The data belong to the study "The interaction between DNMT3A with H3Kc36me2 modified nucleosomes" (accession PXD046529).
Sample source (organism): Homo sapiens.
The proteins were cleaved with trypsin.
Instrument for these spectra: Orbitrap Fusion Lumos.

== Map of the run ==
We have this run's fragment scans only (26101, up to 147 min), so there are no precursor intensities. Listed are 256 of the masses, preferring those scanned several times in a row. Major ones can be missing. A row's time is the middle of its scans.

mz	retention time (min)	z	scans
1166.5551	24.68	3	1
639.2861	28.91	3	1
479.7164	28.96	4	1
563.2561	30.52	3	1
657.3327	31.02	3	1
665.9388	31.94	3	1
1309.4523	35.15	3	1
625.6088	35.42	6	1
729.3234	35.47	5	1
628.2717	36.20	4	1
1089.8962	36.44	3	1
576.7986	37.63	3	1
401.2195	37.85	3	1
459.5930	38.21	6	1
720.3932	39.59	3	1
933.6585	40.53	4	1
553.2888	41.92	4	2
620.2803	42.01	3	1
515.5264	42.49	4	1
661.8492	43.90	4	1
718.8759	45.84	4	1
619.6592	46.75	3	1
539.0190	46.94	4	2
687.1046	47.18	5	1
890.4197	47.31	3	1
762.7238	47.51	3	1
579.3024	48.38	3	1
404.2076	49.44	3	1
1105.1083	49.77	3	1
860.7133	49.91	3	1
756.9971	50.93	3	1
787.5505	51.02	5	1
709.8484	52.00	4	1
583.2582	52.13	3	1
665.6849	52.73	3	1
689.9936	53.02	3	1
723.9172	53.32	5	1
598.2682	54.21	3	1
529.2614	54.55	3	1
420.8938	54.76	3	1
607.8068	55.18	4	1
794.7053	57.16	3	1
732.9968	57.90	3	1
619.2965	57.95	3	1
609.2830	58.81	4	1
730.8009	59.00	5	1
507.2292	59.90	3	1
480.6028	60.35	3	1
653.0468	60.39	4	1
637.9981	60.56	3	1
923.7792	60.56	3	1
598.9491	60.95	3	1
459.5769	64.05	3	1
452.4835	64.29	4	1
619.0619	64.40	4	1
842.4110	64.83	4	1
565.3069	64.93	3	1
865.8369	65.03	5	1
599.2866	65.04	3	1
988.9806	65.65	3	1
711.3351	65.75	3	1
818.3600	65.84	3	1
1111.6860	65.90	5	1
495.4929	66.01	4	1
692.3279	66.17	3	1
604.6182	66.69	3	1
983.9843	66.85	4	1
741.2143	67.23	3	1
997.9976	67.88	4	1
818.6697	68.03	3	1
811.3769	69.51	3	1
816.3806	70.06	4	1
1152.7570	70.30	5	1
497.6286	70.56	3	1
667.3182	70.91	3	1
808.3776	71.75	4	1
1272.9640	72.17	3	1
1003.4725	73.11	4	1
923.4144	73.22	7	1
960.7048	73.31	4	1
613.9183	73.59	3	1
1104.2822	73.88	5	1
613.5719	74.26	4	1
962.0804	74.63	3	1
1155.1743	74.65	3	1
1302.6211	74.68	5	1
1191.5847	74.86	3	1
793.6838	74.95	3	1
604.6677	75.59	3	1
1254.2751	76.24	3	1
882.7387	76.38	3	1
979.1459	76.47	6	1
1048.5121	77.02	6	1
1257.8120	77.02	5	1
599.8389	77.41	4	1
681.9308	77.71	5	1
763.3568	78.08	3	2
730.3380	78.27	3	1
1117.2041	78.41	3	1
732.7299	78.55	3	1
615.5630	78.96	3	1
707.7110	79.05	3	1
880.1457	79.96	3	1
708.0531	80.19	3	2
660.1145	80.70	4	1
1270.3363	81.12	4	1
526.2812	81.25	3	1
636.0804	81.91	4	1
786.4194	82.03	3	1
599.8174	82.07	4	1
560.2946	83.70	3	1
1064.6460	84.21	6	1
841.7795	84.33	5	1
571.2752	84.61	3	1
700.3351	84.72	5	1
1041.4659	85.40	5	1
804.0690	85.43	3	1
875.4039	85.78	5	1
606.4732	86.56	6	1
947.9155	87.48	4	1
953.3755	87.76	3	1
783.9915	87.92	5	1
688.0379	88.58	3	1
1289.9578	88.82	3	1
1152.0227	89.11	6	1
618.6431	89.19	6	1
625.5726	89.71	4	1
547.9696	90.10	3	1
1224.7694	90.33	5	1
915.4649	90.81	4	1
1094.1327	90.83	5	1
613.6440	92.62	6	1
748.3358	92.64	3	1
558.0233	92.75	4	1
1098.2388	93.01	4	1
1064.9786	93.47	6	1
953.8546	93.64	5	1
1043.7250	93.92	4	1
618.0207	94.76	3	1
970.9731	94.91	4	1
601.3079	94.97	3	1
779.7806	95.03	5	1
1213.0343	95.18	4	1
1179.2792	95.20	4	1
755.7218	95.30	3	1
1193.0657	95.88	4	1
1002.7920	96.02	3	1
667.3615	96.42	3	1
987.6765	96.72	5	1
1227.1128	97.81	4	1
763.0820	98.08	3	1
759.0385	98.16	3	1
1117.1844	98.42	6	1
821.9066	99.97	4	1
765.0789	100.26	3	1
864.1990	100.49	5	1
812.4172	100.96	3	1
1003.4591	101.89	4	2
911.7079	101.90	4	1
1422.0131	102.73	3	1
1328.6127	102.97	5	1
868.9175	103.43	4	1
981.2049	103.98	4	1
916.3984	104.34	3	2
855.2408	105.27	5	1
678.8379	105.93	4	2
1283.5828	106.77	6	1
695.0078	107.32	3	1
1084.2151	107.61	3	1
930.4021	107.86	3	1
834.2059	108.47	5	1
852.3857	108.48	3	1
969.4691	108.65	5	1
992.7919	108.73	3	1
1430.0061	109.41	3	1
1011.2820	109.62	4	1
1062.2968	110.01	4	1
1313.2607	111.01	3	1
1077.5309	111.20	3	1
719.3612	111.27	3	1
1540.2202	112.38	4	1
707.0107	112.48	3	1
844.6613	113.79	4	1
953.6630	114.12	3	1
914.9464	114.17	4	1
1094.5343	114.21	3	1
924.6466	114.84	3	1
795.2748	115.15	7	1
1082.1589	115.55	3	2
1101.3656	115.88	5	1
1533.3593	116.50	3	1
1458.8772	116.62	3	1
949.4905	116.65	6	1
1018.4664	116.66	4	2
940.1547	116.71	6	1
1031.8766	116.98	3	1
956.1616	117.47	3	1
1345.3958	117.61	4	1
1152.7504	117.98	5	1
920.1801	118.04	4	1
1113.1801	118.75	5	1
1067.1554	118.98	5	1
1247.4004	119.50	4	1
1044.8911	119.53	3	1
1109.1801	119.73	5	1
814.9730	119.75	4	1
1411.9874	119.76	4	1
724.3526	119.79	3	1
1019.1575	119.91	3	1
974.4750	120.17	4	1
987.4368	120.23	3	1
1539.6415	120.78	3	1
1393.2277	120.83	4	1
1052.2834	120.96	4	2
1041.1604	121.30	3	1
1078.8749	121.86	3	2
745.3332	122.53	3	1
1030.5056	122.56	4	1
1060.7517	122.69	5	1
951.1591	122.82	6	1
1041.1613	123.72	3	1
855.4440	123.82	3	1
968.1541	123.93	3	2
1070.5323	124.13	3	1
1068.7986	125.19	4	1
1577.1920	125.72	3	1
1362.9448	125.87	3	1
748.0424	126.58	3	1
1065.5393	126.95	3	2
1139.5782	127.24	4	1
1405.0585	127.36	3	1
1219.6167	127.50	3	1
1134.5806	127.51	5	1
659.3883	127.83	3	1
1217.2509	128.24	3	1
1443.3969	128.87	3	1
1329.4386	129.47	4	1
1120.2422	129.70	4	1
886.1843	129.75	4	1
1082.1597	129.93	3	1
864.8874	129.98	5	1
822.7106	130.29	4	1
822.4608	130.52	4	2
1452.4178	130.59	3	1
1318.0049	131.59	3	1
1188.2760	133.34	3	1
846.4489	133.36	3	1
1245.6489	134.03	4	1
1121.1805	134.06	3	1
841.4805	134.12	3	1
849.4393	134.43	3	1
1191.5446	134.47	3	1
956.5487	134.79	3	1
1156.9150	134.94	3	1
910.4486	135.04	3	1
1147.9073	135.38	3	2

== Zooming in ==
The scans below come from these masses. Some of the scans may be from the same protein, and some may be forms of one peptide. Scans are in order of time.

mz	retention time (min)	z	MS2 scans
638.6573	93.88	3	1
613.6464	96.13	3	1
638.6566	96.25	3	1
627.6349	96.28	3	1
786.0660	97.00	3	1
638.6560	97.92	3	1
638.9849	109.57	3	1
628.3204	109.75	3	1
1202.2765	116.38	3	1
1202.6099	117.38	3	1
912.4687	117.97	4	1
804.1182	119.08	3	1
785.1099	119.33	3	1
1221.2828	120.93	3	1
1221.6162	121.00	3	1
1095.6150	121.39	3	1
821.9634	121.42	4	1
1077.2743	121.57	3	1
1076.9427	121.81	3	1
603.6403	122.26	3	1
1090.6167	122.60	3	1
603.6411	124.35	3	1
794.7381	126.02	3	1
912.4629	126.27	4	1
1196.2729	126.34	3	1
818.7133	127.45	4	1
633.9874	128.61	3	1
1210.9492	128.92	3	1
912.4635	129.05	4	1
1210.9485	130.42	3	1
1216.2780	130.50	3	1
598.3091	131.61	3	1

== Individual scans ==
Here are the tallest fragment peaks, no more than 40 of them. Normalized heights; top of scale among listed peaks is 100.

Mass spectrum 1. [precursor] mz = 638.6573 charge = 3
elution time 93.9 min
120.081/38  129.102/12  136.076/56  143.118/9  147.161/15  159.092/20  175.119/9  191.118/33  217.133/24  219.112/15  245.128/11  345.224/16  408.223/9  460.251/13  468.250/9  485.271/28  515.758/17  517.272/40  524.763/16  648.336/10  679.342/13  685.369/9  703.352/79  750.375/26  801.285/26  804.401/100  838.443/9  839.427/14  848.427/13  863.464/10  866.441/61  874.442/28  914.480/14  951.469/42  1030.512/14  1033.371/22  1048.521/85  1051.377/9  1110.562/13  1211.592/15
Leading candidate: AFQDKLYPFTWD[+57.0215]AVR
Probability: 0.75
Next best: none
From: Maltose/maltodextrin-binding periplasmic protein (malE, P0AEX9, Escherichia coli), if the peptide is right
Marked peaks:
175.119 → y1 +R
345.224 → y3 +AV
517.272 → y4 +D[+57.0215]
703.352 → y5 +W
804.401 → y6 +T
951.469 → y7 +F
1048.521 → y8 +P
524.763 → y8²⁺
848.427 → y13²⁺
219.112 → b2 +AF
866.441 → b7
1110.562 → b9 +PF
1030.512 → y8-H2O
515.758 → y8-H2O²⁺
839.427 → y13-H2O²⁺
685.369 → b6-H2O
191.118 → a2
838.443 → a7
217.133 → int(PF-CO)
245.128 → int(PF)
485.271 → int(QDKL)
120.081 → imm. F
136.076 → imm. Y
159.092 → imm. W

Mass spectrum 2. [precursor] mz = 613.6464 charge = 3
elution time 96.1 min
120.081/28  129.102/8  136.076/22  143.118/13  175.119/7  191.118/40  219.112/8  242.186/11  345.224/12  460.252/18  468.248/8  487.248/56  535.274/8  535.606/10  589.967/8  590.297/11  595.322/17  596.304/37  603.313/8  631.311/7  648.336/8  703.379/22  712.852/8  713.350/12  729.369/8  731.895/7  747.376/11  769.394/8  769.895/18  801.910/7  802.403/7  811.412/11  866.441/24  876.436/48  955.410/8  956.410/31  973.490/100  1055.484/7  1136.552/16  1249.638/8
Leading candidate: AFQDKLYPFT[-18.0106]WDAVR
Probability: 0.80
Next best: none
From: Maltose/maltodextrin-binding periplasmic protein (malE, P0AEX9, Escherichia coli), if the peptide is right
Marked peaks:
175.119 → y1 +R
345.224 → y3 +AV
460.252 → y4 +D
729.369 → y6 +T[-18.0106]W
876.436 → y7 +F
973.490 → y8 +P
487.248 → y8²⁺
1136.552 → y9 +Y
1249.638 → y10 +L
589.967 → y14³⁺
219.112 → b2 +AF
590.297 → b5 +QDK
703.379 → b6 +L
866.441 → b7 +Y
801.910 → y13-H2O²⁺
802.403 → y13-NH3²⁺
191.118 → a2
242.186 → int(KL)
120.081 → imm. F
136.076 → imm. Y

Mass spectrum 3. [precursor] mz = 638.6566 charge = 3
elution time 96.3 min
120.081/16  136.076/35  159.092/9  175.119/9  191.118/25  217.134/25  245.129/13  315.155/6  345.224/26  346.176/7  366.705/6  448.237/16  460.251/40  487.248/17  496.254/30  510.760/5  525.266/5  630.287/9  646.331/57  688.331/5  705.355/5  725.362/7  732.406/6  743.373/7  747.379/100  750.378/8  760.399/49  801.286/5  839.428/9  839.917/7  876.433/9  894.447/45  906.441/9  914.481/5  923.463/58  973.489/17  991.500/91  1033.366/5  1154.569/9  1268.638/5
Leading candidate: [+57.0215]-AFQDKLYPFTWDAVR
Probability: 0.45
Next best: AFQDK[+57.0215]LYPFTWDAVR, probability 0.20; AFQD[+57.0215]KLYPFTWDAVR, probability 0.10
From: Maltose/maltodextrin-binding periplasmic protein (malE, P0AEX9, Escherichia coli), if the peptide is right
Marked peaks, assuming the first:
175.119 → y1 +R
345.224 → y3 +AV
460.251 → y4 +D
646.331 → y5 +W
747.379 → y6 +T
894.447 → y7 +F
991.500 → y8 +P
496.254 → y8²⁺
1154.569 → y9 +Y
760.399 → b6
923.463 → b7 +Y
510.760 → b8²⁺ +P
1268.638 → b10 +FT
876.433 → y7-H2O
973.489 → y8-H2O
487.248 → y8-H2O²⁺
630.287 → b5-NH3
315.155 → b5-H2O²⁺
743.373 → b6-NH3
906.441 → b7-NH3
732.406 → a6
217.134 → int(PF-CO)
245.129 → int(PF)
346.176 → int(PFT)
120.081 → imm. F
136.076 → imm. Y
159.092 → imm. W

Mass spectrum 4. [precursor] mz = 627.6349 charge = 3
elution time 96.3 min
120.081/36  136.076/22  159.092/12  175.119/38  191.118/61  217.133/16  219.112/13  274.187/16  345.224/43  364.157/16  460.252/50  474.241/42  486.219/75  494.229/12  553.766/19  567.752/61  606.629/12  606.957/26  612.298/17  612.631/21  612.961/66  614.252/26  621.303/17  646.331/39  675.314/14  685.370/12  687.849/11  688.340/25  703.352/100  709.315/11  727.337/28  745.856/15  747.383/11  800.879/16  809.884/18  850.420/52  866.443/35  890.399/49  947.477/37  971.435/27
Leading candidate: AFQDKLYPFTWDAVR plus an aluminium ion in place of three protons (+23.958 Da), site not determined
Probability: 0.90
Next best: none
From: Maltose/maltodextrin-binding periplasmic protein (malE, P0AEX9, Escherichia coli)
Marked peaks:
175.119 → y1 +R
274.187 → y2 +V
345.224 → y3 +A
460.252 → y4 +D
646.331 → y5 +W
747.383 → y6 +T
219.112 → b2 +AF
614.252 → b5 +QD[+23.9581]K
727.337 → b6 +L
890.399 → b7 +Y
494.229 → b8²⁺ +P
191.118 → a2
120.081 → imm. F
136.076 → imm. Y
159.092 → imm. W

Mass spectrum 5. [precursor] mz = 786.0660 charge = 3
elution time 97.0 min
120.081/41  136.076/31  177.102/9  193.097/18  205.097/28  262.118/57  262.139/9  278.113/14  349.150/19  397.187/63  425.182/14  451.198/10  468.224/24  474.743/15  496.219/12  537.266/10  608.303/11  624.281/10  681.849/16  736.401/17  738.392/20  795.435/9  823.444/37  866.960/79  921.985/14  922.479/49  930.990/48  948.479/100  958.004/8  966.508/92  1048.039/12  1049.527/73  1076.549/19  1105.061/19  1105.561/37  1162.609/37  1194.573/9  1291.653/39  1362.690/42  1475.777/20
Leading candidate: FGGYAQSGLLAEITPDKAFQDK
Probability: 0.99
Next best: none
From: Maltose/maltodextrin-binding periplasmic protein (malE, P0AEX9, Escherichia coli)
Marked peaks:
262.139 → y2 +DK
537.266 → y4 +FQ
608.303 → y5 +A
736.401 → y6 +K
948.479 → y8 +PD
474.743 → y8²⁺
1049.527 → y9 +T
1162.609 → y10 +I
1291.653 → y11 +E
1362.690 → y12 +A
681.849 → y12²⁺
1475.777 → y13 +L
738.392 → y13²⁺
823.444 → y15²⁺ +GL
866.960 → y16²⁺ +S
930.990 → y17²⁺ +Q
966.508 → y18²⁺ +A
1076.549 → y20²⁺ +GY
1105.061 → y21²⁺ +G
205.097 → b2 +FG
262.118 → b3 +G
425.182 → b4 +Y
496.219 → b5 +A
624.281 → b6 +Q
1194.573 → b12
921.985 → y17-H2O²⁺
922.479 → y17-NH3²⁺
177.102 → a2
397.187 → a4
468.224 → a5
278.113 → int(GGY)
349.150 → int(GGYA)
120.081 → imm. F
136.076 → imm. Y
1105.561 → y21²⁺ M+1

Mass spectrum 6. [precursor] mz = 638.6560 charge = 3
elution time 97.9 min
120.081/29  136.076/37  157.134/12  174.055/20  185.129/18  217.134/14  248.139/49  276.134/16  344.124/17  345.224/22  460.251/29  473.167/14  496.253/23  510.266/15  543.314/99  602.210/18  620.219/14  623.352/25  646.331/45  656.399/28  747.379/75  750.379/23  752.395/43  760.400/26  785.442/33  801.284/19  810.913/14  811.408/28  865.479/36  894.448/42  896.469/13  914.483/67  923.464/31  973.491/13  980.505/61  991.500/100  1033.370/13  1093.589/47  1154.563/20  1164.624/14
Relative to scan 4, this peptide measures about 33.06 Da heavier. Recurring here: that scan's y3, y4, y5 and y6. Moved by the same mass: that scan's b6 to 760.400, b7 to 923.464.
Leading candidate: [+57.0215]-AFQDKLYPFTWDAVR
Probability: 0.60
Next best: none
From: Maltose/maltodextrin-binding periplasmic protein (malE, P0AEX9, Escherichia coli), if the peptide is right
Marked peaks:
345.224 → y3 +AVR
460.251 → y4 +D
646.331 → y5 +W
747.379 → y6 +T
894.448 → y7 +F
991.500 → y8 +P
496.253 → y8²⁺
1154.563 → y9 +Y
276.134 → b2 +[+57.0215]-AF
760.400 → b6
923.464 → b7 +Y
973.491 → y8-H2O
810.913 → y13-H2O²⁺
811.408 → y13-NH3²⁺
248.139 → a2
120.081 → imm. F
136.076 → imm. Y

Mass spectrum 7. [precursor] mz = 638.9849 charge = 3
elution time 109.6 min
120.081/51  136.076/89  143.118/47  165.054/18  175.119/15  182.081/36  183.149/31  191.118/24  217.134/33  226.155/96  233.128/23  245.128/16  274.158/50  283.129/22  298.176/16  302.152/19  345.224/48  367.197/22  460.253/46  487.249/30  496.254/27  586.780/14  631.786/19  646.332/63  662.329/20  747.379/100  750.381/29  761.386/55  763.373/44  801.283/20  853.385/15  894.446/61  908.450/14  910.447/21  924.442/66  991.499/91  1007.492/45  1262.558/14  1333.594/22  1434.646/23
Relative to scan 4, the neutral mass is about 34.05 Da heavier. Shared peaks include that scan's y1, y3, y4, y5 and y6. Shifted by that mass: scan 4's b6 to 761.386, b7 to 924.442.
Leading candidate: AFQDK[+58.0055]LYPFTWDAVR
Probability: 0.65
Next best: none
From: Maltose/maltodextrin-binding periplasmic protein (malE, P0AEX9, Escherichia coli), if the peptide is right
Marked peaks:
175.119 → y1 +R
345.224 → y3 +AV
460.253 → y4 +D
646.332 → y5 +W
747.379 → y6 +T
894.446 → y7 +F
991.499 → y8 +P
496.254 → y8²⁺
761.386 → b6
924.442 → b7 +Y
487.249 → y8-H2O²⁺
191.118 → a2
217.134 → int(PF-CO)
245.128 → int(PF)
120.081 → imm. F
136.076 → imm. Y

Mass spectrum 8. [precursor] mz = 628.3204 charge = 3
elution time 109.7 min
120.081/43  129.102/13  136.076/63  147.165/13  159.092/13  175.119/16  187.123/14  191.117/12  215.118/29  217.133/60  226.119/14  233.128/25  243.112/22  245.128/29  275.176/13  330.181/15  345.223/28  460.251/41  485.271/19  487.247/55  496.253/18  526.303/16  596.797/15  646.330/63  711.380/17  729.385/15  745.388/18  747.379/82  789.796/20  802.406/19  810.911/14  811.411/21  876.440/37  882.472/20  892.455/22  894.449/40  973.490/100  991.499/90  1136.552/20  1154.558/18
Compared with scan 4, the neutral mass is about 2.06 Da heavier. Shared peaks include scan 4's y1, y3, y4, y5 and y6. Moved by the same mass: that scan's b6 to 729.385, b7 to 892.455.
Leading candidate: [+26.0157]-AFQDKLYPFTWDAVR
Probability: 0.80
Next best: none
From: Maltose/maltodextrin-binding periplasmic protein (malE, P0AEX9, Escherichia coli), if the peptide is right
Marked peaks:
175.119 → y1 +R
345.223 → y3 +AV
460.251 → y4 +D
646.330 → y5 +W
747.379 → y6 +T
894.449 → y7 +F
991.499 → y8 +P
496.253 → y8²⁺
1154.558 → y9 +Y
245.128 → b2 +[+26.0157]-AF
729.385 → b6
892.455 → b7 +Y
876.440 → y7-H2O
973.490 → y8-H2O
487.247 → y8-H2O²⁺
1136.552 → y9-H2O
810.911 → y13-H2O²⁺
711.380 → b6-H2O
217.133 → a2
485.271 → int(QDKL)
120.081 → imm. F
136.076 → imm. Y
159.092 → imm. W
811.411 → y13-H2O²⁺ M+1

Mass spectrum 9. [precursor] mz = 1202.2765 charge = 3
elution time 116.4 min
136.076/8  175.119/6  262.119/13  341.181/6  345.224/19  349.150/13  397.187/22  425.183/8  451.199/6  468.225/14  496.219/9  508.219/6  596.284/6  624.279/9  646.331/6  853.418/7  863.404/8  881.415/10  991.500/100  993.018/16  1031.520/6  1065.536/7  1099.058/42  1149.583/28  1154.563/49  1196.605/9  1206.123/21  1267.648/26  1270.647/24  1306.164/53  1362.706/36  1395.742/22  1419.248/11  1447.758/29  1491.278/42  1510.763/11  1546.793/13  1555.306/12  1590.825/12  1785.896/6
Relative to scan 5, the neutral mass is about 1248.63 Da heavier. Recurring here: scan 5's b3, b4, b5 and b6. Moved by the same mass, divided by the ion's charge: scan 5's y2 to 1510.763 (y12 here), y4 to 1785.896 (y14 here), y8²⁺ to 1099.058 (y18²⁺ here), y12²⁺ to 1306.164 (y22²⁺ here), y13²⁺ to 1362.706 (y23²⁺ here).
Leading candidate: FGGYAQSGLLAEITPDKAFQDKLYPFTWDAVR
Probability: 0.99
Next best: none
From: Maltose/maltodextrin-binding periplasmic protein (malE, P0AEX9, Escherichia coli)
Marked peaks:
175.119 → y1 +R
345.224 → y3 +AV
646.331 → y5 +WD
991.500 → y8 +PFT
1154.563 → y9 +Y
1267.648 → y10 +L
1395.742 → y11 +K
1510.763 → y12 +D
1785.896 → y14 +FQ
993.018 → y16²⁺ +KA
1099.058 → y18²⁺ +PD
1149.583 → y19²⁺ +T
1206.123 → y20²⁺ +I
1270.647 → y21²⁺ +E
1306.164 → y22²⁺ +A
1362.706 → y23²⁺ +L
1419.248 → y24²⁺ +L
1447.758 → y25²⁺ +G
1491.278 → y26²⁺ +S
1555.306 → y27²⁺ +Q
1590.825 → y28²⁺ +A
262.119 → b3 +FGG
425.183 → b4 +Y
496.219 → b5 +A
624.279 → b6 +Q
881.415 → b9 +SGL
1065.536 → b11 +LA
1546.793 → y27-NH3²⁺
863.404 → b9-H2O
397.187 → a4
468.225 → a5
596.284 → a6
853.418 → a9
1196.605 → p-NH3³⁺
341.181 → int(PDK)
349.150 → int(GGYA)
136.076 → imm. Y

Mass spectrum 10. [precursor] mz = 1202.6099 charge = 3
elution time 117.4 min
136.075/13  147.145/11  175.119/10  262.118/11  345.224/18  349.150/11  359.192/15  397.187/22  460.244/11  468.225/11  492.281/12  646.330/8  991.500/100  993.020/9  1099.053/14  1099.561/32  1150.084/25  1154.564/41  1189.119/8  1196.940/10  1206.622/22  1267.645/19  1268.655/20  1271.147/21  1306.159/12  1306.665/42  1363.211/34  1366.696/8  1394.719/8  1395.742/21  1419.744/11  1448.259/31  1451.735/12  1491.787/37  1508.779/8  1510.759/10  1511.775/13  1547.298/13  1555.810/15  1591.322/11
Leading candidate: FGGYAQSGLLAEITPDKAFQ[+0.9840]DKLYPFTWDAVR
Probability: 0.40
Next best: none
From: Maltose/maltodextrin-binding periplasmic protein (malE, P0AEX9, Escherichia coli), if the peptide is right
Marked peaks:
175.119 → y1 +R
345.224 → y3 +AV
460.244 → y4 +D
646.330 → y5 +W
991.500 → y8 +PFT
1154.564 → y9 +Y
1267.645 → y10 +L
1395.742 → y11 +K
1510.759 → y12 +D
1099.561 → y18²⁺
1150.084 → y19²⁺ +T
1206.622 → y20²⁺ +I
1271.147 → y21²⁺ +E
1306.665 → y22²⁺ +A
1363.211 → y23²⁺ +L
1419.744 → y24²⁺ +L
1448.259 → y25²⁺ +G
1491.787 → y26²⁺ +S
1555.810 → y27²⁺ +Q
1591.322 → y28²⁺ +A
262.118 → b3 +FGG
1547.298 → y27-NH3²⁺
1196.940 → p-NH3³⁺
349.150 → int(GGYA)
136.075 → imm. Y
1268.655 → y10 M+1
1511.775 → y12 M+1

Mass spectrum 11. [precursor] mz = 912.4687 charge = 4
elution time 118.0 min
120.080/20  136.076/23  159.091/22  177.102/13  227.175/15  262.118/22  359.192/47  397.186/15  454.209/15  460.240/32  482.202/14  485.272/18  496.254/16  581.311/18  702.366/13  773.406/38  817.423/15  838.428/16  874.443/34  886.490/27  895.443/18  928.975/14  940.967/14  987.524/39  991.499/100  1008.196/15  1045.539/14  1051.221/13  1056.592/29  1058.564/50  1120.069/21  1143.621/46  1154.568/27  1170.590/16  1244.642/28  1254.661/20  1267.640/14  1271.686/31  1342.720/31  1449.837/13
Leading candidate: FGGYAQSGLLAEITPDK[+42.0470]AFQDKLYPFTWDAVR
Probability: 0.30
Next best: FGGYAQSGLLAEITPDKAFQDK[+42.0470]LYPFTWDAVR, probability 0.05
From: Maltose/maltodextrin-binding periplasmic protein (malE, P0AEX9, Escherichia coli), if the peptide is right
Marked peaks, assuming the first:
991.499 → y8
496.254 → y8²⁺
1154.568 → y9 +Y
1267.640 → y10 +L
928.975 → y15²⁺
1120.069 → y18²⁺ +PDK[+42.0470]
1170.590 → y19²⁺ +T
1051.221 → y27³⁺
262.118 → b3 +FGG
177.102 → a2
485.272 → int(QDKL)
120.080 → imm. F
136.076 → imm. Y
159.091 → imm. W

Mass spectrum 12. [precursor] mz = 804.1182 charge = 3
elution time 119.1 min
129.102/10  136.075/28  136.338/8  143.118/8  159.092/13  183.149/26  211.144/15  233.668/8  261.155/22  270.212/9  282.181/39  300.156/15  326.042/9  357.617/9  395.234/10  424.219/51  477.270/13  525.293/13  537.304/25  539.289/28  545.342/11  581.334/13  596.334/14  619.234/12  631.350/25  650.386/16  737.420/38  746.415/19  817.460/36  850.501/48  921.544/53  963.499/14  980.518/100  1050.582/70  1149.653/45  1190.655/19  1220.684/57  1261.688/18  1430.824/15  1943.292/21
Leading candidate: YNGK[+57.0215]LIAYPIAVEALSLIYNK
Probability: 0.55
Next best: [+57.0215]-YNGKLIAYPIAVEALSLIYNK, probability 0.10
From: Maltose/maltodextrin-binding periplasmic protein (malE, P0AEX9, Escherichia coli), if the peptide is right
Marked peaks, assuming the first:
261.155 → y2 +NK
424.219 → y3 +Y
537.304 → y4 +I
650.386 → y5 +L
737.420 → y6 +S
850.501 → y7 +L
921.544 → y8 +A
1050.582 → y9 +E
1149.653 → y10 +V
1220.684 → y11 +A
1430.824 → y13 +PI
746.415 → b6
817.460 → b7 +A
980.518 → b8 +Y
539.289 → b9²⁺ +P
1190.655 → b10 +I
1261.688 → b11 +A
631.350 → b11²⁺
129.102 → y1-H2O
963.499 → b8-NH3
183.149 → int(PI-CO)
211.144 → int(PI)
282.181 → int(PIA)
300.156 → int(AVE)
477.270 → int(SLIY)
136.075 → imm. Y

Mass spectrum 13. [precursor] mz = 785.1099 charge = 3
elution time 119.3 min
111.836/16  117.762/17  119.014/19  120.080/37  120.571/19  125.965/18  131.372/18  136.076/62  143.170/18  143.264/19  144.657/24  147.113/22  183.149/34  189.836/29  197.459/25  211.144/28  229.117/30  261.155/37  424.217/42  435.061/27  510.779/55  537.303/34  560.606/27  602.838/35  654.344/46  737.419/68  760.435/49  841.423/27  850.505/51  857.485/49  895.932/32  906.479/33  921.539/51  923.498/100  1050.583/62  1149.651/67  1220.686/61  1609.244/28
Leading candidate: YNGKLIAYPIAVEALSLIYNK
Probability: 0.99
Next best: none
From: Maltose/maltodextrin-binding periplasmic protein (malE, P0AEX9, Escherichia coli)
Marked peaks:
147.113 → y1 +K
261.155 → y2 +N
424.217 → y3 +Y
537.303 → y4 +I
737.419 → y6 +SL
850.505 → y7 +L
921.539 → y8 +A
1050.583 → y9 +E
1149.651 → y10 +V
1220.686 → y11 +A
760.435 → b7
923.498 → b8 +Y
510.779 → b9²⁺ +P
602.838 → b11²⁺ +IA
906.479 → b8-NH3
183.149 → int(PI-CO)
211.144 → int(PI)
229.117 → int(VE)
136.076 → imm. Y

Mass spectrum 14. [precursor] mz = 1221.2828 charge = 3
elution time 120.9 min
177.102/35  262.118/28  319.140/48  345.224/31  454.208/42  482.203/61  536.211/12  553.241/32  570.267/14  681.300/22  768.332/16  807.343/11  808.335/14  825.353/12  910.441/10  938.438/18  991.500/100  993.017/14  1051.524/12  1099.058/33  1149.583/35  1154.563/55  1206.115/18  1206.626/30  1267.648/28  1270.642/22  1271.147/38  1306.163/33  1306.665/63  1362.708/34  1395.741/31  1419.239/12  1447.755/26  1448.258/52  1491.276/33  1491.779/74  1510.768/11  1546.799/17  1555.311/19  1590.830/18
Relative to scan 9, this peptide measures about 57.02 Da heavier. Shared peaks include that scan's y21²⁺, y22²⁺, y23²⁺, y24²⁺, y25²⁺, y26²⁺, y27²⁺ and y28²⁺. Moved by the same mass: scan 9's b3 to 319.140, b4 to 482.203, b5 to 553.241, b6 to 681.300, b9 to 938.438.
Leading candidate: [+57.0215]-FGGYAQSGLLAEITPDKAFQDKLYPFTWDAVR
Probability: 0.75
Next best: none
From: Maltose/maltodextrin-binding periplasmic protein (malE, P0AEX9, Escherichia coli), if the peptide is right
Marked peaks:
345.224 → y3 +AVR
991.500 → y8
1154.563 → y9 +Y
1267.648 → y10 +L
1395.741 → y11 +K
1510.768 → y12 +D
993.017 → y16²⁺
1099.058 → y18²⁺ +PD
1149.583 → y19²⁺ +T
1206.115 → y20²⁺ +I
1270.642 → y21²⁺ +E
1306.163 → y22²⁺ +A
1362.708 → y23²⁺ +L
1419.239 → y24²⁺ +L
1447.755 → y25²⁺ +G
1491.276 → y26²⁺ +S
1555.311 → y27²⁺ +Q
1590.830 → y28²⁺ +A
262.118 → b2 +[+57.0215]-FG
319.140 → b3 +G
482.203 → b4 +Y
553.241 → b5 +A
681.300 → b6 +Q
768.332 → b7 +S
825.353 → b8 +G
938.438 → b9 +L
1051.524 → b10 +L
1546.799 → y27-NH3²⁺
807.343 → b8-H2O
177.102 → a1
454.208 → a4
910.441 → a9
1206.626 → y20²⁺ M+1
1271.147 → y21²⁺ M+1
1306.665 → y22²⁺ M+1
1448.258 → y25²⁺ M+1
1491.779 → y26²⁺ M+1

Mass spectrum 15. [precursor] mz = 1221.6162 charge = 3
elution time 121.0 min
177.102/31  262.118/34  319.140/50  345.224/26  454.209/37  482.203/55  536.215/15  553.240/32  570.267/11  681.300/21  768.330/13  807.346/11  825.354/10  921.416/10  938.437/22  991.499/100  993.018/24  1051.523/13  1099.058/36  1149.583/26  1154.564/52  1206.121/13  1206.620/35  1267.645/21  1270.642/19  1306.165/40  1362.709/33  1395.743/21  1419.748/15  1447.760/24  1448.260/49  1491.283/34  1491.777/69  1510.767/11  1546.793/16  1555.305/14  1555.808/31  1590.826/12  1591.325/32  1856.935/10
Leading candidate: no confident match

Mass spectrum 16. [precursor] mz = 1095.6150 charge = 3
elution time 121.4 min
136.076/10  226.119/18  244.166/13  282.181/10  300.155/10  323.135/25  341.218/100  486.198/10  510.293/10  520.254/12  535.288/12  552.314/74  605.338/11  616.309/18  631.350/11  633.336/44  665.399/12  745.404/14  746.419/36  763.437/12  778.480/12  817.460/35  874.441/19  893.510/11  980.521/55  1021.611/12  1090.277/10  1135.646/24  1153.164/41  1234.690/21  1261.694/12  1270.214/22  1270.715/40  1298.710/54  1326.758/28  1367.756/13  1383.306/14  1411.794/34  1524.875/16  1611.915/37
Leading candidate: [+57.0215]-YNGKLIAYPIAVEALSLIYNKDLLPNPPK
Probability: 0.55
Next best: YNGK[+57.0215]LIAYPIAVEALSLIYNKDLLPNPPK, probability 0.20
From: Maltose/maltodextrin-binding periplasmic protein (malE, P0AEX9, Escherichia coli), if the peptide is right
Marked peaks, assuming the first:
244.166 → y2 +PK
341.218 → y3 +P
552.314 → y5 +PN
665.399 → y6 +L
778.480 → y7 +L
893.510 → y8 +D
1021.611 → y9 +K
1135.646 → y10 +N
1298.710 → y11 +Y
1411.794 → y12 +I
1524.875 → y13 +L
1611.915 → y14 +S
1153.164 → y21²⁺
1234.690 → y22²⁺ +Y
1270.214 → y23²⁺ +A
1326.758 → y24²⁺ +I
1383.306 → y25²⁺ +L
520.254 → b4
633.336 → b5 +L
746.419 → b6 +I
817.460 → b7 +A
980.521 → b8 +Y
1261.694 → b11 +PIA
631.350 → b11²⁺
745.404 → b13²⁺ +VE
535.288 → y5-NH3
616.309 → b5-NH3
605.338 → a5
282.181 → int(PIA)
300.155 → int(AVE)
510.293 → int(PIAVE)
136.076 → imm. Y
1270.715 → y23²⁺ M+1

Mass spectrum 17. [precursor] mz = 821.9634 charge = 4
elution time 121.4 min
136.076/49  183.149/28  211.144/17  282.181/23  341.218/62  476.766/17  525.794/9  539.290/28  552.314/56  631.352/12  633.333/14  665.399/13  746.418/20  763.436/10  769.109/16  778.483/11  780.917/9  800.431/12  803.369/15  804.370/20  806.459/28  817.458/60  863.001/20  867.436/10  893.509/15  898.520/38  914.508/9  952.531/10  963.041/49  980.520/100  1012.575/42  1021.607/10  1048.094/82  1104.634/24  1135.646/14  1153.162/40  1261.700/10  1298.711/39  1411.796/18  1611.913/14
Leading candidate: YNGK[+57.0215]LIAYPIAVEALSLIYNKDLLPNPPK
Probability: 0.55
Next best: [+57.0215]-YNGKLIAYPIAVEALSLIYNKDLLPNPPK, probability 0.15
From: Maltose/maltodextrin-binding periplasmic protein (malE, P0AEX9, Escherichia coli), if the peptide is right
Marked peaks, assuming the first:
341.218 → y3 +PPK
552.314 → y5 +PN
665.399 → y6 +L
778.483 → y7 +L
893.509 → y8 +D
1021.607 → y9 +K
1135.646 → y10 +N
1298.711 → y11 +Y
1411.796 → y12 +I
1611.913 → y14 +SL
806.459 → y14²⁺
863.001 → y15²⁺ +L
898.520 → y16²⁺ +A
963.041 → y17²⁺ +E
1012.575 → y18²⁺ +V
1048.094 → y19²⁺ +A
1104.634 → y20²⁺ +I
1153.162 → y21²⁺ +P
769.109 → y21³⁺
633.333 → b5
746.418 → b6 +I
817.458 → b7 +A
980.520 → b8 +Y
539.290 → b9²⁺ +P
1261.700 → b11 +IA
631.352 → b11²⁺
800.431 → b7-NH3
952.531 → a8
183.149 → int(PI-CO)
211.144 → int(PI)
282.181 → int(PIA)
136.076 → imm. Y

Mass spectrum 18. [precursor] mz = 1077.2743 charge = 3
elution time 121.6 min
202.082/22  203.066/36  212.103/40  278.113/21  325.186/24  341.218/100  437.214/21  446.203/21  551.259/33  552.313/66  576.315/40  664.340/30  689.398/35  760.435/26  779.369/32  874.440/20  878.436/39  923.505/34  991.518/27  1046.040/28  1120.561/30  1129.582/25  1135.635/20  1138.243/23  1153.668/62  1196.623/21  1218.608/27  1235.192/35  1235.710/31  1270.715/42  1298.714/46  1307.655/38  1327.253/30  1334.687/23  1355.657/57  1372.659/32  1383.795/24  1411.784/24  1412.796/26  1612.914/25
Leading candidate: YNGKLIAYPIAVEALSLIYN[+0.9840]KDLLPNPPK as its M+1 isotope
Probability: 0.85
Next best: none
From: Maltose/maltodextrin-binding periplasmic protein (malE, P0AEX9, Escherichia coli)
Marked peaks:
341.218 → y3 +PPK
552.313 → y5 +PN
1412.796 → y12
1612.914 → y14 +SL
1153.668 → y21²⁺
1235.192 → y22²⁺ +Y
1270.715 → y23²⁺ +A
1327.253 → y24²⁺ +I
1383.795 → y25²⁺ +L
278.113 → b2 +YN
576.315 → b5 +GKL
689.398 → b6 +I
760.435 → b7 +A
923.505 → b8 +Y
446.203 → b4-NH3
212.103 → int(PN)
325.186 → int(LPN)

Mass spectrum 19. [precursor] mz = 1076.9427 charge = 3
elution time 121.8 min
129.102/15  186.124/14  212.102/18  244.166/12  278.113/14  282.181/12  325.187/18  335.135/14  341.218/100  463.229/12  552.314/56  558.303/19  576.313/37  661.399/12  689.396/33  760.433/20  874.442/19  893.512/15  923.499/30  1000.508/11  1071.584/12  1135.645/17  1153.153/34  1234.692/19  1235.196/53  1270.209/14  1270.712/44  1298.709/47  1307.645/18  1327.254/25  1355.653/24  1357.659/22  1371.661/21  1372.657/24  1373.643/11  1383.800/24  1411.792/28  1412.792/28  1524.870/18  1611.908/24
Leading candidate: YNGKLIAYPIAVEALSLIYNKDLLPNPPK as its M+1 isotope
Probability: 0.99
Next best: none
From: Maltose/maltodextrin-binding periplasmic protein (malE, P0AEX9, Escherichia coli)
Marked peaks:
244.166 → y2 +PK
341.218 → y3 +P
552.314 → y5 +PN
893.512 → y8 +DLL
1135.645 → y10 +NK
1298.709 → y11 +Y
1411.792 → y12 +I
1524.870 → y13 +L
1611.908 → y14 +S
1153.153 → y21²⁺
1234.692 → y22²⁺ +Y
1270.209 → y23²⁺ +A
278.113 → b2 +YN
335.135 → b3 +G
463.229 → b4 +K
576.313 → b5 +L
689.396 → b6 +I
760.433 → b7 +A
923.499 → b8 +Y
129.102 → y1-H2O
558.303 → b5-H2O
661.399 → a6
186.124 → int(GK)
212.102 → int(PN)
282.181 → int(PIA)
325.187 → int(LPN)
1235.196 → y22²⁺ M+1
1270.712 → y23²⁺ M+1
1412.792 → y12 M+1

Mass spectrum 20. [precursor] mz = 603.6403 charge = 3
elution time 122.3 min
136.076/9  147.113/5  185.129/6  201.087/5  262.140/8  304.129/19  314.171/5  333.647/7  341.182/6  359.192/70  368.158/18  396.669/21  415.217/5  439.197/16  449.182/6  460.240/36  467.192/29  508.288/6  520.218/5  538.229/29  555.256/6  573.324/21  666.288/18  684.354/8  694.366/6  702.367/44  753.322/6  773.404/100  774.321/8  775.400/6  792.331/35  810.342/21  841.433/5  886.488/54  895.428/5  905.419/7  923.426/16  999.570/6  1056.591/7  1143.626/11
Leading candidate: [+42.0106]-FGGYAQSGLLAEITPDK
Probability: 0.85
Next best: none
From: Maltose/maltodextrin-binding periplasmic protein (malE, P0AEX9, Escherichia coli)
Marked peaks:
147.113 → y1 +K
262.140 → y2 +D
359.192 → y3 +P
460.240 → y4 +T
573.324 → y5 +I
702.367 → y6 +E
773.404 → y7 +A
886.488 → y8 +L
999.570 → y9 +L
1056.591 → y10 +G
1143.626 → y11 +S
304.129 → b3 +[+42.0106]-FGG
467.192 → b4 +Y
538.229 → b5 +A
666.288 → b6 +Q
753.322 → b7 +S
810.342 → b8 +G
923.426 → b9 +L
341.182 → y3-H2O
684.354 → y6-H2O
449.182 → b4-H2O
520.218 → b5-H2O
792.331 → b8-H2O
905.419 → b9-H2O
439.197 → a4
895.428 → a9
185.129 → int(LA)
201.087 → int(AE)
314.171 → int(LAE)
415.217 → int(AEIT)
136.076 → imm. Y

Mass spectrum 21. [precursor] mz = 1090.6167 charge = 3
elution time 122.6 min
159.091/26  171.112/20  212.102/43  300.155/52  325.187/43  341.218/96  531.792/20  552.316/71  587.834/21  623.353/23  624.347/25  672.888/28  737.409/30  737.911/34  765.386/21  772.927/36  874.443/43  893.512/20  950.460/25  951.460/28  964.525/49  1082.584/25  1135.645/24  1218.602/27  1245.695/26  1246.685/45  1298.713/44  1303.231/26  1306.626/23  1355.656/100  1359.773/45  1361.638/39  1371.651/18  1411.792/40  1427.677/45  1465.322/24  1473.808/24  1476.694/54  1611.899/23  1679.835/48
Leading candidate: [+42.0106]-YNGKLIAYPIAVEALSLIYNKDLLPNPPK
Probability: 0.15
Next best: YNGK[+42.0106]LIAYPIAVEALSLIYNKDLLPNPPK, probability 0.10
From: Maltose/maltodextrin-binding periplasmic protein (malE, P0AEX9, Escherichia coli), if the peptide is right
Marked peaks, assuming the first:
341.218 → y3 +PPK
171.112 → y3²⁺
552.316 → y5 +PN
893.512 → y8 +DLL
1135.645 → y10 +NK
1298.713 → y11 +Y
1411.792 → y12 +I
1611.899 → y14 +SL
531.792 → b9²⁺
1246.685 → b11 +IA
737.911 → b13²⁺ +VE
1303.231 → b23²⁺
1359.773 → b24²⁺ +L
1465.322 → b26²⁺ +PN
300.155 → int(AVE)
325.187 → int(LPN)

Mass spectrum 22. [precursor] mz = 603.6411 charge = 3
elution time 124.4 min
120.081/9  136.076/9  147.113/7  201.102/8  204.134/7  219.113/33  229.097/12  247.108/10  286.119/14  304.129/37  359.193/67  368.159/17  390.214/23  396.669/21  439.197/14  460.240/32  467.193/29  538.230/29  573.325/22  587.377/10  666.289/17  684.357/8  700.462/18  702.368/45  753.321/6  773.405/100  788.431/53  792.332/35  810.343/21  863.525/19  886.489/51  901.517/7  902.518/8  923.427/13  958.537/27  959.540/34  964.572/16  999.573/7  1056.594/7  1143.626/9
Same precursor as scan 20, but 2 min later. The peaks in common include that scan's y4, y5, y6, y7, y8, y9, y10 and y11.
Leading candidate: [+42.0106]-FGGYAQSGLLAEITPDK
Probability: 0.90
Next best: none
From: Maltose/maltodextrin-binding periplasmic protein (malE, P0AEX9, Escherichia coli)
Marked peaks:
147.113 → y1 +K
359.193 → y3 +PD
460.240 → y4 +T
573.325 → y5 +I
702.368 → y6 +E
773.405 → y7 +A
886.489 → y8 +L
999.573 → y9 +L
1056.594 → y10 +G
1143.626 → y11 +S
247.108 → b2 +[+42.0106]-FG
304.129 → b3 +G
467.193 → b4 +Y
538.230 → b5 +A
666.289 → b6 +Q
753.321 → b7 +S
810.343 → b8 +G
923.427 → b9 +L
684.357 → y6-H2O
229.097 → b2-H2O
286.119 → b3-H2O
792.332 → b8-H2O
219.113 → a2
439.197 → a4
120.081 → imm. F
136.076 → imm. Y

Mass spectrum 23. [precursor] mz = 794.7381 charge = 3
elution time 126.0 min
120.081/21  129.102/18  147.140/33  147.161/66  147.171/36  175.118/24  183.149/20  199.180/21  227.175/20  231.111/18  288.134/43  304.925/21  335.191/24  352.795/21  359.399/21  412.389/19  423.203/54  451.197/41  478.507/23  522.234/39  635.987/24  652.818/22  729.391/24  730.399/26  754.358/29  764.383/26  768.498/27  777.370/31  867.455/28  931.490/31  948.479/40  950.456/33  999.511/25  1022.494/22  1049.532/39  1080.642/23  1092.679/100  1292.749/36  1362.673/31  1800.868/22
Leading candidate: [+26.0157]-FGGYAQSGLLAEITPDKAFQDK
Probability: 0.40
Next best: none
From: Maltose/maltodextrin-binding periplasmic protein (malE, P0AEX9, Escherichia coli), if the peptide is right
Marked peaks:
948.479 → y8
1049.532 → y9 +T
1362.673 → y12 +AEI
231.111 → b2 +[+26.0157]-FG
288.134 → b3 +G
451.197 → b4 +Y
522.234 → b5 +A
129.102 → y1-H2O
729.391 → y13-H2O²⁺
423.203 → a4
120.081 → imm. F

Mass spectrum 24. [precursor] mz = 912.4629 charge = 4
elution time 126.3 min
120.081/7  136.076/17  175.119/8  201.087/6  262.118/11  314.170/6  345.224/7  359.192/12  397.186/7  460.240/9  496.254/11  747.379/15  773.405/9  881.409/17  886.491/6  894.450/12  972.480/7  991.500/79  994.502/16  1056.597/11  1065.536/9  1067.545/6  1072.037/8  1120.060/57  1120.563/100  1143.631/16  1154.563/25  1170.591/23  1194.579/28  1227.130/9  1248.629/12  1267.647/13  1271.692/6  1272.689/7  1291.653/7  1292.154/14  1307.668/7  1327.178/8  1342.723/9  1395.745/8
Leading candidate: FGGYAQSGLLAEITPDK[+42.0106]AFQDKLYPFTWDAVR
Probability: 0.30
Next best: FGGYAQSGLLAEITPDKAFQDK[+42.0106]LYPFTWDAVR, probability 0.10
From: Maltose/maltodextrin-binding periplasmic protein (malE, P0AEX9, Escherichia coli), if the peptide is right
Marked peaks, assuming the first:
175.119 → y1 +R
345.224 → y3 +AV
747.379 → y6 +TWD
894.450 → y7 +F
991.500 → y8 +P
496.254 → y8²⁺
1154.563 → y9 +Y
1267.647 → y10 +L
1395.745 → y11 +K
1120.060 → y18²⁺
1170.591 → y19²⁺ +T
1227.130 → y20²⁺ +I
1291.653 → y21²⁺ +E
1327.178 → y22²⁺ +A
262.118 → b3 +FGG
881.409 → b9
994.502 → b10 +L
1065.536 → b11 +A
1194.579 → b12 +E
1307.668 → b13 +I
201.087 → int(AE)
314.170 → int(LAE)
120.081 → imm. F
136.076 → imm. Y
1120.563 → y18²⁺ M+1
1292.154 → y21²⁺ M+1

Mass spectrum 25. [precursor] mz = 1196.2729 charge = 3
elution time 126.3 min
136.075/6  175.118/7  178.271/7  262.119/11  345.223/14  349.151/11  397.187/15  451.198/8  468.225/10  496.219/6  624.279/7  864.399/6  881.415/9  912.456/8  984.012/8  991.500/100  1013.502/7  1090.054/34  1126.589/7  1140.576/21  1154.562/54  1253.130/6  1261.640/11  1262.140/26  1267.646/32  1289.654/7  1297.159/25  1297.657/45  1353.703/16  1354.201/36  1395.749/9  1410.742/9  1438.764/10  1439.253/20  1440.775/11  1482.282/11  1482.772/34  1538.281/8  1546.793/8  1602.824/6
Compared with scan 9, this peptide measures about 18.01 Da lighter. Shared peaks include scan 9's b6, b9, y1, y3, y8, y9, y10 and y11. Moved by the same mass, divided by the ion's charge: that scan's y18²⁺ to 1090.054, y19²⁺ to 1140.576, y21²⁺ to 1261.640, y22²⁺ to 1297.159, y23²⁺ to 1353.703.
Leading candidate: FGGYAQSGLLAEITPDKAFQD[-18.0106]KLYPFTWDAVR
Probability: 0.80
Next best: FGGYAQSGLLAEITPD[-18.0106]KAFQDKLYPFTWDAVR, probability 0.05
From: Maltose/maltodextrin-binding periplasmic protein (malE, P0AEX9, Escherichia coli)
Marked peaks, assuming the first:
175.118 → y1 +R
345.223 → y3 +AV
991.500 → y8
1154.562 → y9 +Y
1267.646 → y10 +L
1395.749 → y11 +K
1090.054 → y18²⁺
1140.576 → y19²⁺ +T
1261.640 → y21²⁺ +EI
1297.159 → y22²⁺ +A
1353.703 → y23²⁺ +L
1438.764 → y25²⁺ +GL
1482.282 → y26²⁺ +S
262.119 → b3 +FGG
496.219 → b5 +YA
624.279 → b6 +Q
881.415 → b9 +SGL
1253.130 → y21-NH3²⁺
1289.654 → b13-H2O
468.225 → a5
349.151 → int(GGYA)
136.075 → imm. Y
1262.140 → y21²⁺ M+1
1297.657 → y22²⁺ M+1
1354.201 → y23²⁺ M+1
1482.772 → y26²⁺ M+1

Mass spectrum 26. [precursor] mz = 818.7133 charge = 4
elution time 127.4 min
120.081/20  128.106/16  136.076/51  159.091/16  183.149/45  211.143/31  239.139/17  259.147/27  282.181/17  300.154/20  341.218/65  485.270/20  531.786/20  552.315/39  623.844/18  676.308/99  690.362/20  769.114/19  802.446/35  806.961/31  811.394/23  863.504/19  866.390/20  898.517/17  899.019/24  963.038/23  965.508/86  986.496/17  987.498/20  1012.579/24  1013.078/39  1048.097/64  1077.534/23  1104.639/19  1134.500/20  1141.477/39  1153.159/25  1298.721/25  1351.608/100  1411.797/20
Leading candidate: YNGK[+42.0106]LIAYPIAVEALSLIYNKDLLPNPPK as its M+2 isotope
Probability: 0.70
Next best: [+42.0106]-YNGKLIAYPIAVEALSLIYNKDLLPNPPK as its M+2 isotope, probability 0.20
From: Maltose/maltodextrin-binding periplasmic protein (malE, P0AEX9, Escherichia coli)
Marked peaks, assuming the first:
341.218 → y3 +PPK
552.315 → y5 +PN
1298.721 → y11
1411.797 → y12 +I
898.517 → y16²⁺
963.038 → y17²⁺ +E
1012.579 → y18²⁺ +V
1048.097 → y19²⁺ +A
1104.639 → y20²⁺ +I
1153.159 → y21²⁺ +P
769.114 → y21³⁺
802.446 → b7
965.508 → b8 +Y
531.786 → b9²⁺ +P
623.844 → b11²⁺ +IA
183.149 → int(PI-CO)
211.143 → int(PI)
282.181 → int(PIA)
300.154 → int(AVE)
136.076 → imm. Y
899.019 → y16²⁺ M+1
1013.078 → y18²⁺ M+1

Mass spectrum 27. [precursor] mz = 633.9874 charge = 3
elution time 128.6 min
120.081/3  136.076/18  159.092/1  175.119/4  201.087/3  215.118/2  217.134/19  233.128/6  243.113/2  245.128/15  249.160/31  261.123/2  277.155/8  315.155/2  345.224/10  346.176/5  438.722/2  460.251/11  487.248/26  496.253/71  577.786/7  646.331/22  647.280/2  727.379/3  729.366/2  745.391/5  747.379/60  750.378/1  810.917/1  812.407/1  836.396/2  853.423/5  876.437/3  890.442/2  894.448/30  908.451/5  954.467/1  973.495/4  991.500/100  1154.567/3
Leading candidate: [+42.0106]-AFQDKLYPFTWDAVR as its M+1 isotope
Probability: 0.95
Next best: none
From: Maltose/maltodextrin-binding periplasmic protein (malE, P0AEX9, Escherichia coli)
Marked peaks:
175.119 → y1 +R
345.224 → y3 +AV
460.251 → y4 +D
646.331 → y5 +W
747.379 → y6 +T
894.448 → y7 +F
991.500 → y8 +P
496.253 → y8²⁺
1154.567 → y9 +Y
577.786 → y9²⁺
261.123 → b2 +[+42.0106]-AF
745.391 → b6
908.451 → b7 +Y
315.155 → y5-NH3²⁺
729.366 → y6-H2O
876.437 → y7-H2O
438.722 → y7-H2O²⁺
973.495 → y8-H2O
487.248 → y8-H2O²⁺
810.917 → y13-H2O²⁺
243.113 → b2-H2O
727.379 → b6-H2O
890.442 → b7-H2O
233.128 → a2
217.134 → int(PF-CO)
245.128 → int(PF)
249.160 → int(LY-CO)
277.155 → int(LY)
346.176 → int(PFT)
647.280 → int(PFTWD)
120.081 → imm. F
136.076 → imm. Y
159.092 → imm. W

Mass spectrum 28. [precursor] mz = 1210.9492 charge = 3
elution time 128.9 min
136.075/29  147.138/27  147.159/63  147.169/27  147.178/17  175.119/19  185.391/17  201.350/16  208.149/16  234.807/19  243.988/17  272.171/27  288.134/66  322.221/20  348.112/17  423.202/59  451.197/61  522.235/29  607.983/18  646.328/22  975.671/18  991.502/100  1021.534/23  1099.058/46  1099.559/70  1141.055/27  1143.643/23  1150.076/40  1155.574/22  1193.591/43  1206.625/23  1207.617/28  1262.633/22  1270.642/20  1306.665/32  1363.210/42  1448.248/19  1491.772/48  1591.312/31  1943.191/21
Leading candidate: [+26.0157]-FGGYAQSGLLAEITPDKAFQDKLYPFTWDAVR
Probability: 0.40
Next best: none
From: Maltose/maltodextrin-binding periplasmic protein (malE, P0AEX9, Escherichia coli), if the peptide is right
Marked peaks:
175.119 → y1 +R
646.328 → y5
991.502 → y8 +PFT
1099.058 → y18²⁺
1270.642 → y21²⁺ +EIT
288.134 → b3 +[+26.0157]-FGG
451.197 → b4 +Y
522.235 → b5 +A
1141.055 → y19-NH3²⁺
423.202 → a4
136.075 → imm. Y
1099.559 → y18²⁺ M+1

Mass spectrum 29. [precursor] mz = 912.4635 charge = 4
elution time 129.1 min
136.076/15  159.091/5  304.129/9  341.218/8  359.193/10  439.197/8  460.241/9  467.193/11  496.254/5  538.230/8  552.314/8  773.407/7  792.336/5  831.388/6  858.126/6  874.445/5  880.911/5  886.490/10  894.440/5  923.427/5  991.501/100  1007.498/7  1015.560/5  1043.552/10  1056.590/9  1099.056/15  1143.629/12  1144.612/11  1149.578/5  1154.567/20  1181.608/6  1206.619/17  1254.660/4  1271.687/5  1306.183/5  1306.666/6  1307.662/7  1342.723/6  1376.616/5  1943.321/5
Leading candidate: [+42.0106]-FGGYAQSGLLAEITPDKAFQDKLYPFTWDAVR
Probability: 0.40
Next best: none
From: Maltose/maltodextrin-binding periplasmic protein (malE, P0AEX9, Escherichia coli), if the peptide is right
Marked peaks:
894.440 → y7
991.501 → y8 +P
496.254 → y8²⁺
1154.567 → y9 +Y
1099.056 → y18²⁺
1149.578 → y19²⁺ +T
304.129 → b3 +[+42.0106]-FGG
467.193 → b4 +Y
538.230 → b5 +A
923.427 → b9
792.336 → b8-H2O
439.197 → a4
136.076 → imm. Y
159.091 → imm. W

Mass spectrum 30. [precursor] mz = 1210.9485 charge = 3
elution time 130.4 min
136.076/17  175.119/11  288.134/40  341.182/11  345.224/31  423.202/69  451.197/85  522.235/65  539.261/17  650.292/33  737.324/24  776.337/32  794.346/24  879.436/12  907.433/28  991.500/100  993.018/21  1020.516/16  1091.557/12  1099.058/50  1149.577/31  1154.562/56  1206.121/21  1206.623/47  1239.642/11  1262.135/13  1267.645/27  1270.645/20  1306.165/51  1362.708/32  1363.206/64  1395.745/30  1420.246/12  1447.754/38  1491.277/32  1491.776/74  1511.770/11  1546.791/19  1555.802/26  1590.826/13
Compared with scan 9, the neutral mass is about 26.02 Da heavier. Recurring here: scan 9's y19²⁺, y20²⁺, y21²⁺, y22²⁺, y23²⁺, y25²⁺, y26²⁺ and y28²⁺. Moved by the same mass: scan 9's b3 to 288.134, b4 to 451.197, b5 to 522.235, b6 to 650.292, b9 to 907.433.
Leading candidate: [+26.0157]-FGGYAQSGLLAEITPDKAFQDKLYPFTWDAVR
Probability: 0.90
Next best: none
From: Maltose/maltodextrin-binding periplasmic protein (malE, P0AEX9, Escherichia coli)
Marked peaks:
175.119 → y1 +R
345.224 → y3 +AV
991.500 → y8
1154.562 → y9 +Y
1267.645 → y10 +L
1395.745 → y11 +K
993.018 → y16²⁺
1099.058 → y18²⁺ +PD
1149.577 → y19²⁺ +T
1206.121 → y20²⁺ +I
1270.645 → y21²⁺ +E
1306.165 → y22²⁺ +A
1362.708 → y23²⁺ +L
1447.754 → y25²⁺ +GL
1491.277 → y26²⁺ +S
1590.826 → y28²⁺ +AQ
288.134 → b3 +[+26.0157]-FGG
451.197 → b4 +Y
522.235 → b5 +A
650.292 → b6 +Q
737.324 → b7 +S
794.346 → b8 +G
907.433 → b9 +L
1020.516 → b10 +L
1091.557 → b11 +A
1262.135 → y21-NH3²⁺
1546.791 → y27-NH3²⁺
776.337 → b8-H2O
879.436 → b17-NH3²⁺
423.202 → a4
341.182 → int(PDK)
136.076 → imm. Y
1206.623 → y20²⁺ M+1
1363.206 → y23²⁺ M+1
1491.776 → y26²⁺ M+1

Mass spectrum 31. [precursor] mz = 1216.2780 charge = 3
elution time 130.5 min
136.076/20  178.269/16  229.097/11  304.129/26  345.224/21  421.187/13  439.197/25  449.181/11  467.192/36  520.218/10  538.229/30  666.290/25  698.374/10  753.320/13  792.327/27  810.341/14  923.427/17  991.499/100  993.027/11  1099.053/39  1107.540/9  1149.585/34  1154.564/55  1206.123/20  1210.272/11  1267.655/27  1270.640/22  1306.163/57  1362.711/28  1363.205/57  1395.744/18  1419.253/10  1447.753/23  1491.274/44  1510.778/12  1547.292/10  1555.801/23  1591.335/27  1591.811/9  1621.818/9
Compared with scan 9, this peptide measures about 42.00 Da heavier. Recurring here: scan 9's y19²⁺, y20²⁺, y21²⁺, y22²⁺, y23²⁺, y24²⁺, y25²⁺ and y26²⁺. Moved by the same mass: that scan's b3 to 304.129, b4 to 467.192, b5 to 538.229, b6 to 666.290, b9 to 923.427.
Leading candidate: [+42.0106]-FGGYAQSGLLAEITPDKAFQDKLYPFTWDAVR
Probability: 0.90
Next best: none
From: Maltose/maltodextrin-binding periplasmic protein (malE, P0AEX9, Escherichia coli)
Marked peaks:
345.224 → y3 +AVR
991.499 → y8
1154.564 → y9 +Y
1267.655 → y10 +L
1395.744 → y11 +K
698.374 → y11²⁺
1510.778 → y12 +D
993.027 → y16²⁺
1099.053 → y18²⁺ +PD
1149.585 → y19²⁺ +T
1206.123 → y20²⁺ +I
1270.640 → y21²⁺ +E
1306.163 → y22²⁺ +A
1362.711 → y23²⁺ +L
1419.253 → y24²⁺ +L
1447.753 → y25²⁺ +G
1491.274 → y26²⁺ +S
304.129 → b3 +[+42.0106]-FGG
467.192 → b4 +Y
538.229 → b5 +A
666.290 → b6 +Q
753.320 → b7 +S
810.341 → b8 +G
923.427 → b9 +L
1107.540 → b11 +LA
229.097 → b2-H2O
449.181 → b4-H2O
520.218 → b5-H2O
792.327 → b8-H2O
439.197 → a4
1210.272 → p-H2O³⁺
136.076 → imm. Y
1363.205 → y23²⁺ M+1

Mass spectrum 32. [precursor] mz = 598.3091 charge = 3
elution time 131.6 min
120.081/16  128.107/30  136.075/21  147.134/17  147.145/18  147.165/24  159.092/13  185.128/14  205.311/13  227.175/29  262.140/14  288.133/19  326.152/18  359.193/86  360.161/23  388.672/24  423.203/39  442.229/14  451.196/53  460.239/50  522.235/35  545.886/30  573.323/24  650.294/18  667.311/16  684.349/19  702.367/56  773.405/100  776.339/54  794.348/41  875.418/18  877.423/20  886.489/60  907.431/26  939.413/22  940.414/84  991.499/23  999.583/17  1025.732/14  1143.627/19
Compared with scan 30, this peptide measures about 1837.92 Da lighter. Recurring here: that scan's b3, b4, b5, b6, b8 and b9.
Leading candidate: [+26.0157]-FGGYAQSGLLAEITPDK
Probability: 0.90
Next best: none
From: Maltose/maltodextrin-binding periplasmic protein (malE, P0AEX9, Escherichia coli)
Marked peaks:
262.140 → y2 +DK
359.193 → y3 +P
460.239 → y4 +T
573.323 → y5 +I
702.367 → y6 +E
773.405 → y7 +A
886.489 → y8 +L
1143.627 → y11 +SGL
288.133 → b3 +[+26.0157]-FGG
451.196 → b4 +Y
522.235 → b5 +A
650.294 → b6 +Q
794.348 → b8 +SG
907.431 → b9 +L
442.229 → y4-H2O
776.339 → b8-H2O
423.203 → a4
185.128 → int(LA)
227.175 → int(LL)
120.081 → imm. F
136.075 → imm. Y

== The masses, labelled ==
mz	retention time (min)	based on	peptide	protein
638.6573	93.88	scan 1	AFQDKLYPFTWD[+57.0215]AVR (uncertain)	malE, if the peptide is right
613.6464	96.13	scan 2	AFQDKLYPFT[-18.0106]WDAVR (uncertain)	malE, if the peptide is right
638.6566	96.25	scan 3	[+57.0215]-AFQDKLYPFTWDAVR (only a guess)	malE, if the peptide is right
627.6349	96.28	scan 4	AFQDKLYPFTWDAVR, carrying an aluminium ion in place of three protons (+23.958 Da) at an undetermined site	malE
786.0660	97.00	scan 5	FGGYAQSGLLAEITPDKAFQDK	malE
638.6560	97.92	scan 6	[+57.0215]-AFQDKLYPFTWDAVR (uncertain)	malE, if the peptide is right
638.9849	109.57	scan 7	AFQDK[+58.0055]LYPFTWDAVR (uncertain)	malE, if the peptide is right
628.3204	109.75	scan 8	[+26.0157]-AFQDKLYPFTWDAVR (uncertain)	malE, if the peptide is right
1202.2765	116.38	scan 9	FGGYAQSGLLAEITPDKAFQDKLYPFTWDAVR	malE
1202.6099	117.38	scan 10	FGGYAQSGLLAEITPDKAFQ[+0.9840]DKLYPFTWDAVR (only a guess)	malE, if the peptide is right
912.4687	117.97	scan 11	FGGYAQSGLLAEITPDK[+42.0470]AFQDKLYPFTWDAVR (only a guess)	malE, if the peptide is right
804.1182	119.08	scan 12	YNGK[+57.0215]LIAYPIAVEALSLIYNK (uncertain)	malE, if the peptide is right
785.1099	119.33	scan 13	YNGKLIAYPIAVEALSLIYNK	malE
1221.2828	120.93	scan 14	[+57.0215]-FGGYAQSGLLAEITPDKAFQDKLYPFTWDAVR (uncertain)	malE, if the peptide is right
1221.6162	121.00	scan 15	unknown	-
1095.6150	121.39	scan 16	[+57.0215]-YNGKLIAYPIAVEALSLIYNKDLLPNPPK (uncertain)	malE, if the peptide is right
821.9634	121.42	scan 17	YNGK[+57.0215]LIAYPIAVEALSLIYNKDLLPNPPK (uncertain)	malE, if the peptide is right
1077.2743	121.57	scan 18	YNGKLIAYPIAVEALSLIYN[+0.9840]KDLLPNPPK as its M+1 isotope	malE
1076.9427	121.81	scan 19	YNGKLIAYPIAVEALSLIYNKDLLPNPPK as its M+1 isotope	malE
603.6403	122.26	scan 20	[+42.0106]-FGGYAQSGLLAEITPDK	malE
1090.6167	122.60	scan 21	[+42.0106]-YNGKLIAYPIAVEALSLIYNKDLLPNPPK (only a guess)	malE, if the peptide is right
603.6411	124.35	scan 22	[+42.0106]-FGGYAQSGLLAEITPDK	malE
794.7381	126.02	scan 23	[+26.0157]-FGGYAQSGLLAEITPDKAFQDK (only a guess)	malE, if the peptide is right
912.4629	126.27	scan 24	FGGYAQSGLLAEITPDK[+42.0106]AFQDKLYPFTWDAVR (only a guess)	malE, if the peptide is right
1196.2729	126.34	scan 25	FGGYAQSGLLAEITPDKAFQD[-18.0106]KLYPFTWDAVR (site uncertain)	malE
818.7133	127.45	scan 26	YNGK[+42.0106]LIAYPIAVEALSLIYNKDLLPNPPK as its M+2 isotope (site uncertain)	malE
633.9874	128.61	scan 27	[+42.0106]-AFQDKLYPFTWDAVR as its M+1 isotope	malE
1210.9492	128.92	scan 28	[+26.0157]-FGGYAQSGLLAEITPDKAFQDKLYPFTWDAVR (only a guess)	malE, if the peptide is right
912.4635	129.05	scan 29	[+42.0106]-FGGYAQSGLLAEITPDKAFQDKLYPFTWDAVR (only a guess)	malE, if the peptide is right
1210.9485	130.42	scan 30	[+26.0157]-FGGYAQSGLLAEITPDKAFQDKLYPFTWDAVR	malE
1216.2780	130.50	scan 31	[+42.0106]-FGGYAQSGLLAEITPDKAFQDKLYPFTWDAVR	malE
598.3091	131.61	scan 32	[+26.0157]-FGGYAQSGLLAEITPDK	malE

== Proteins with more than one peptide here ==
- Scans 4, 5, 9, 13, 18, 19, 20, 22, 25, 26, 27, 30, 31 and 32: 6 peptides of Maltose/maltodextrin-binding periplasmic protein (malE, P0AEX9, Escherichia coli). These scans cover residues 93-153 of its 396 residues. Scans 1, 2, 3, 6, 7, 8, 10, 11, 12, 14, 16, 17, 21, 23, 24, 28 and 29 may belong here too.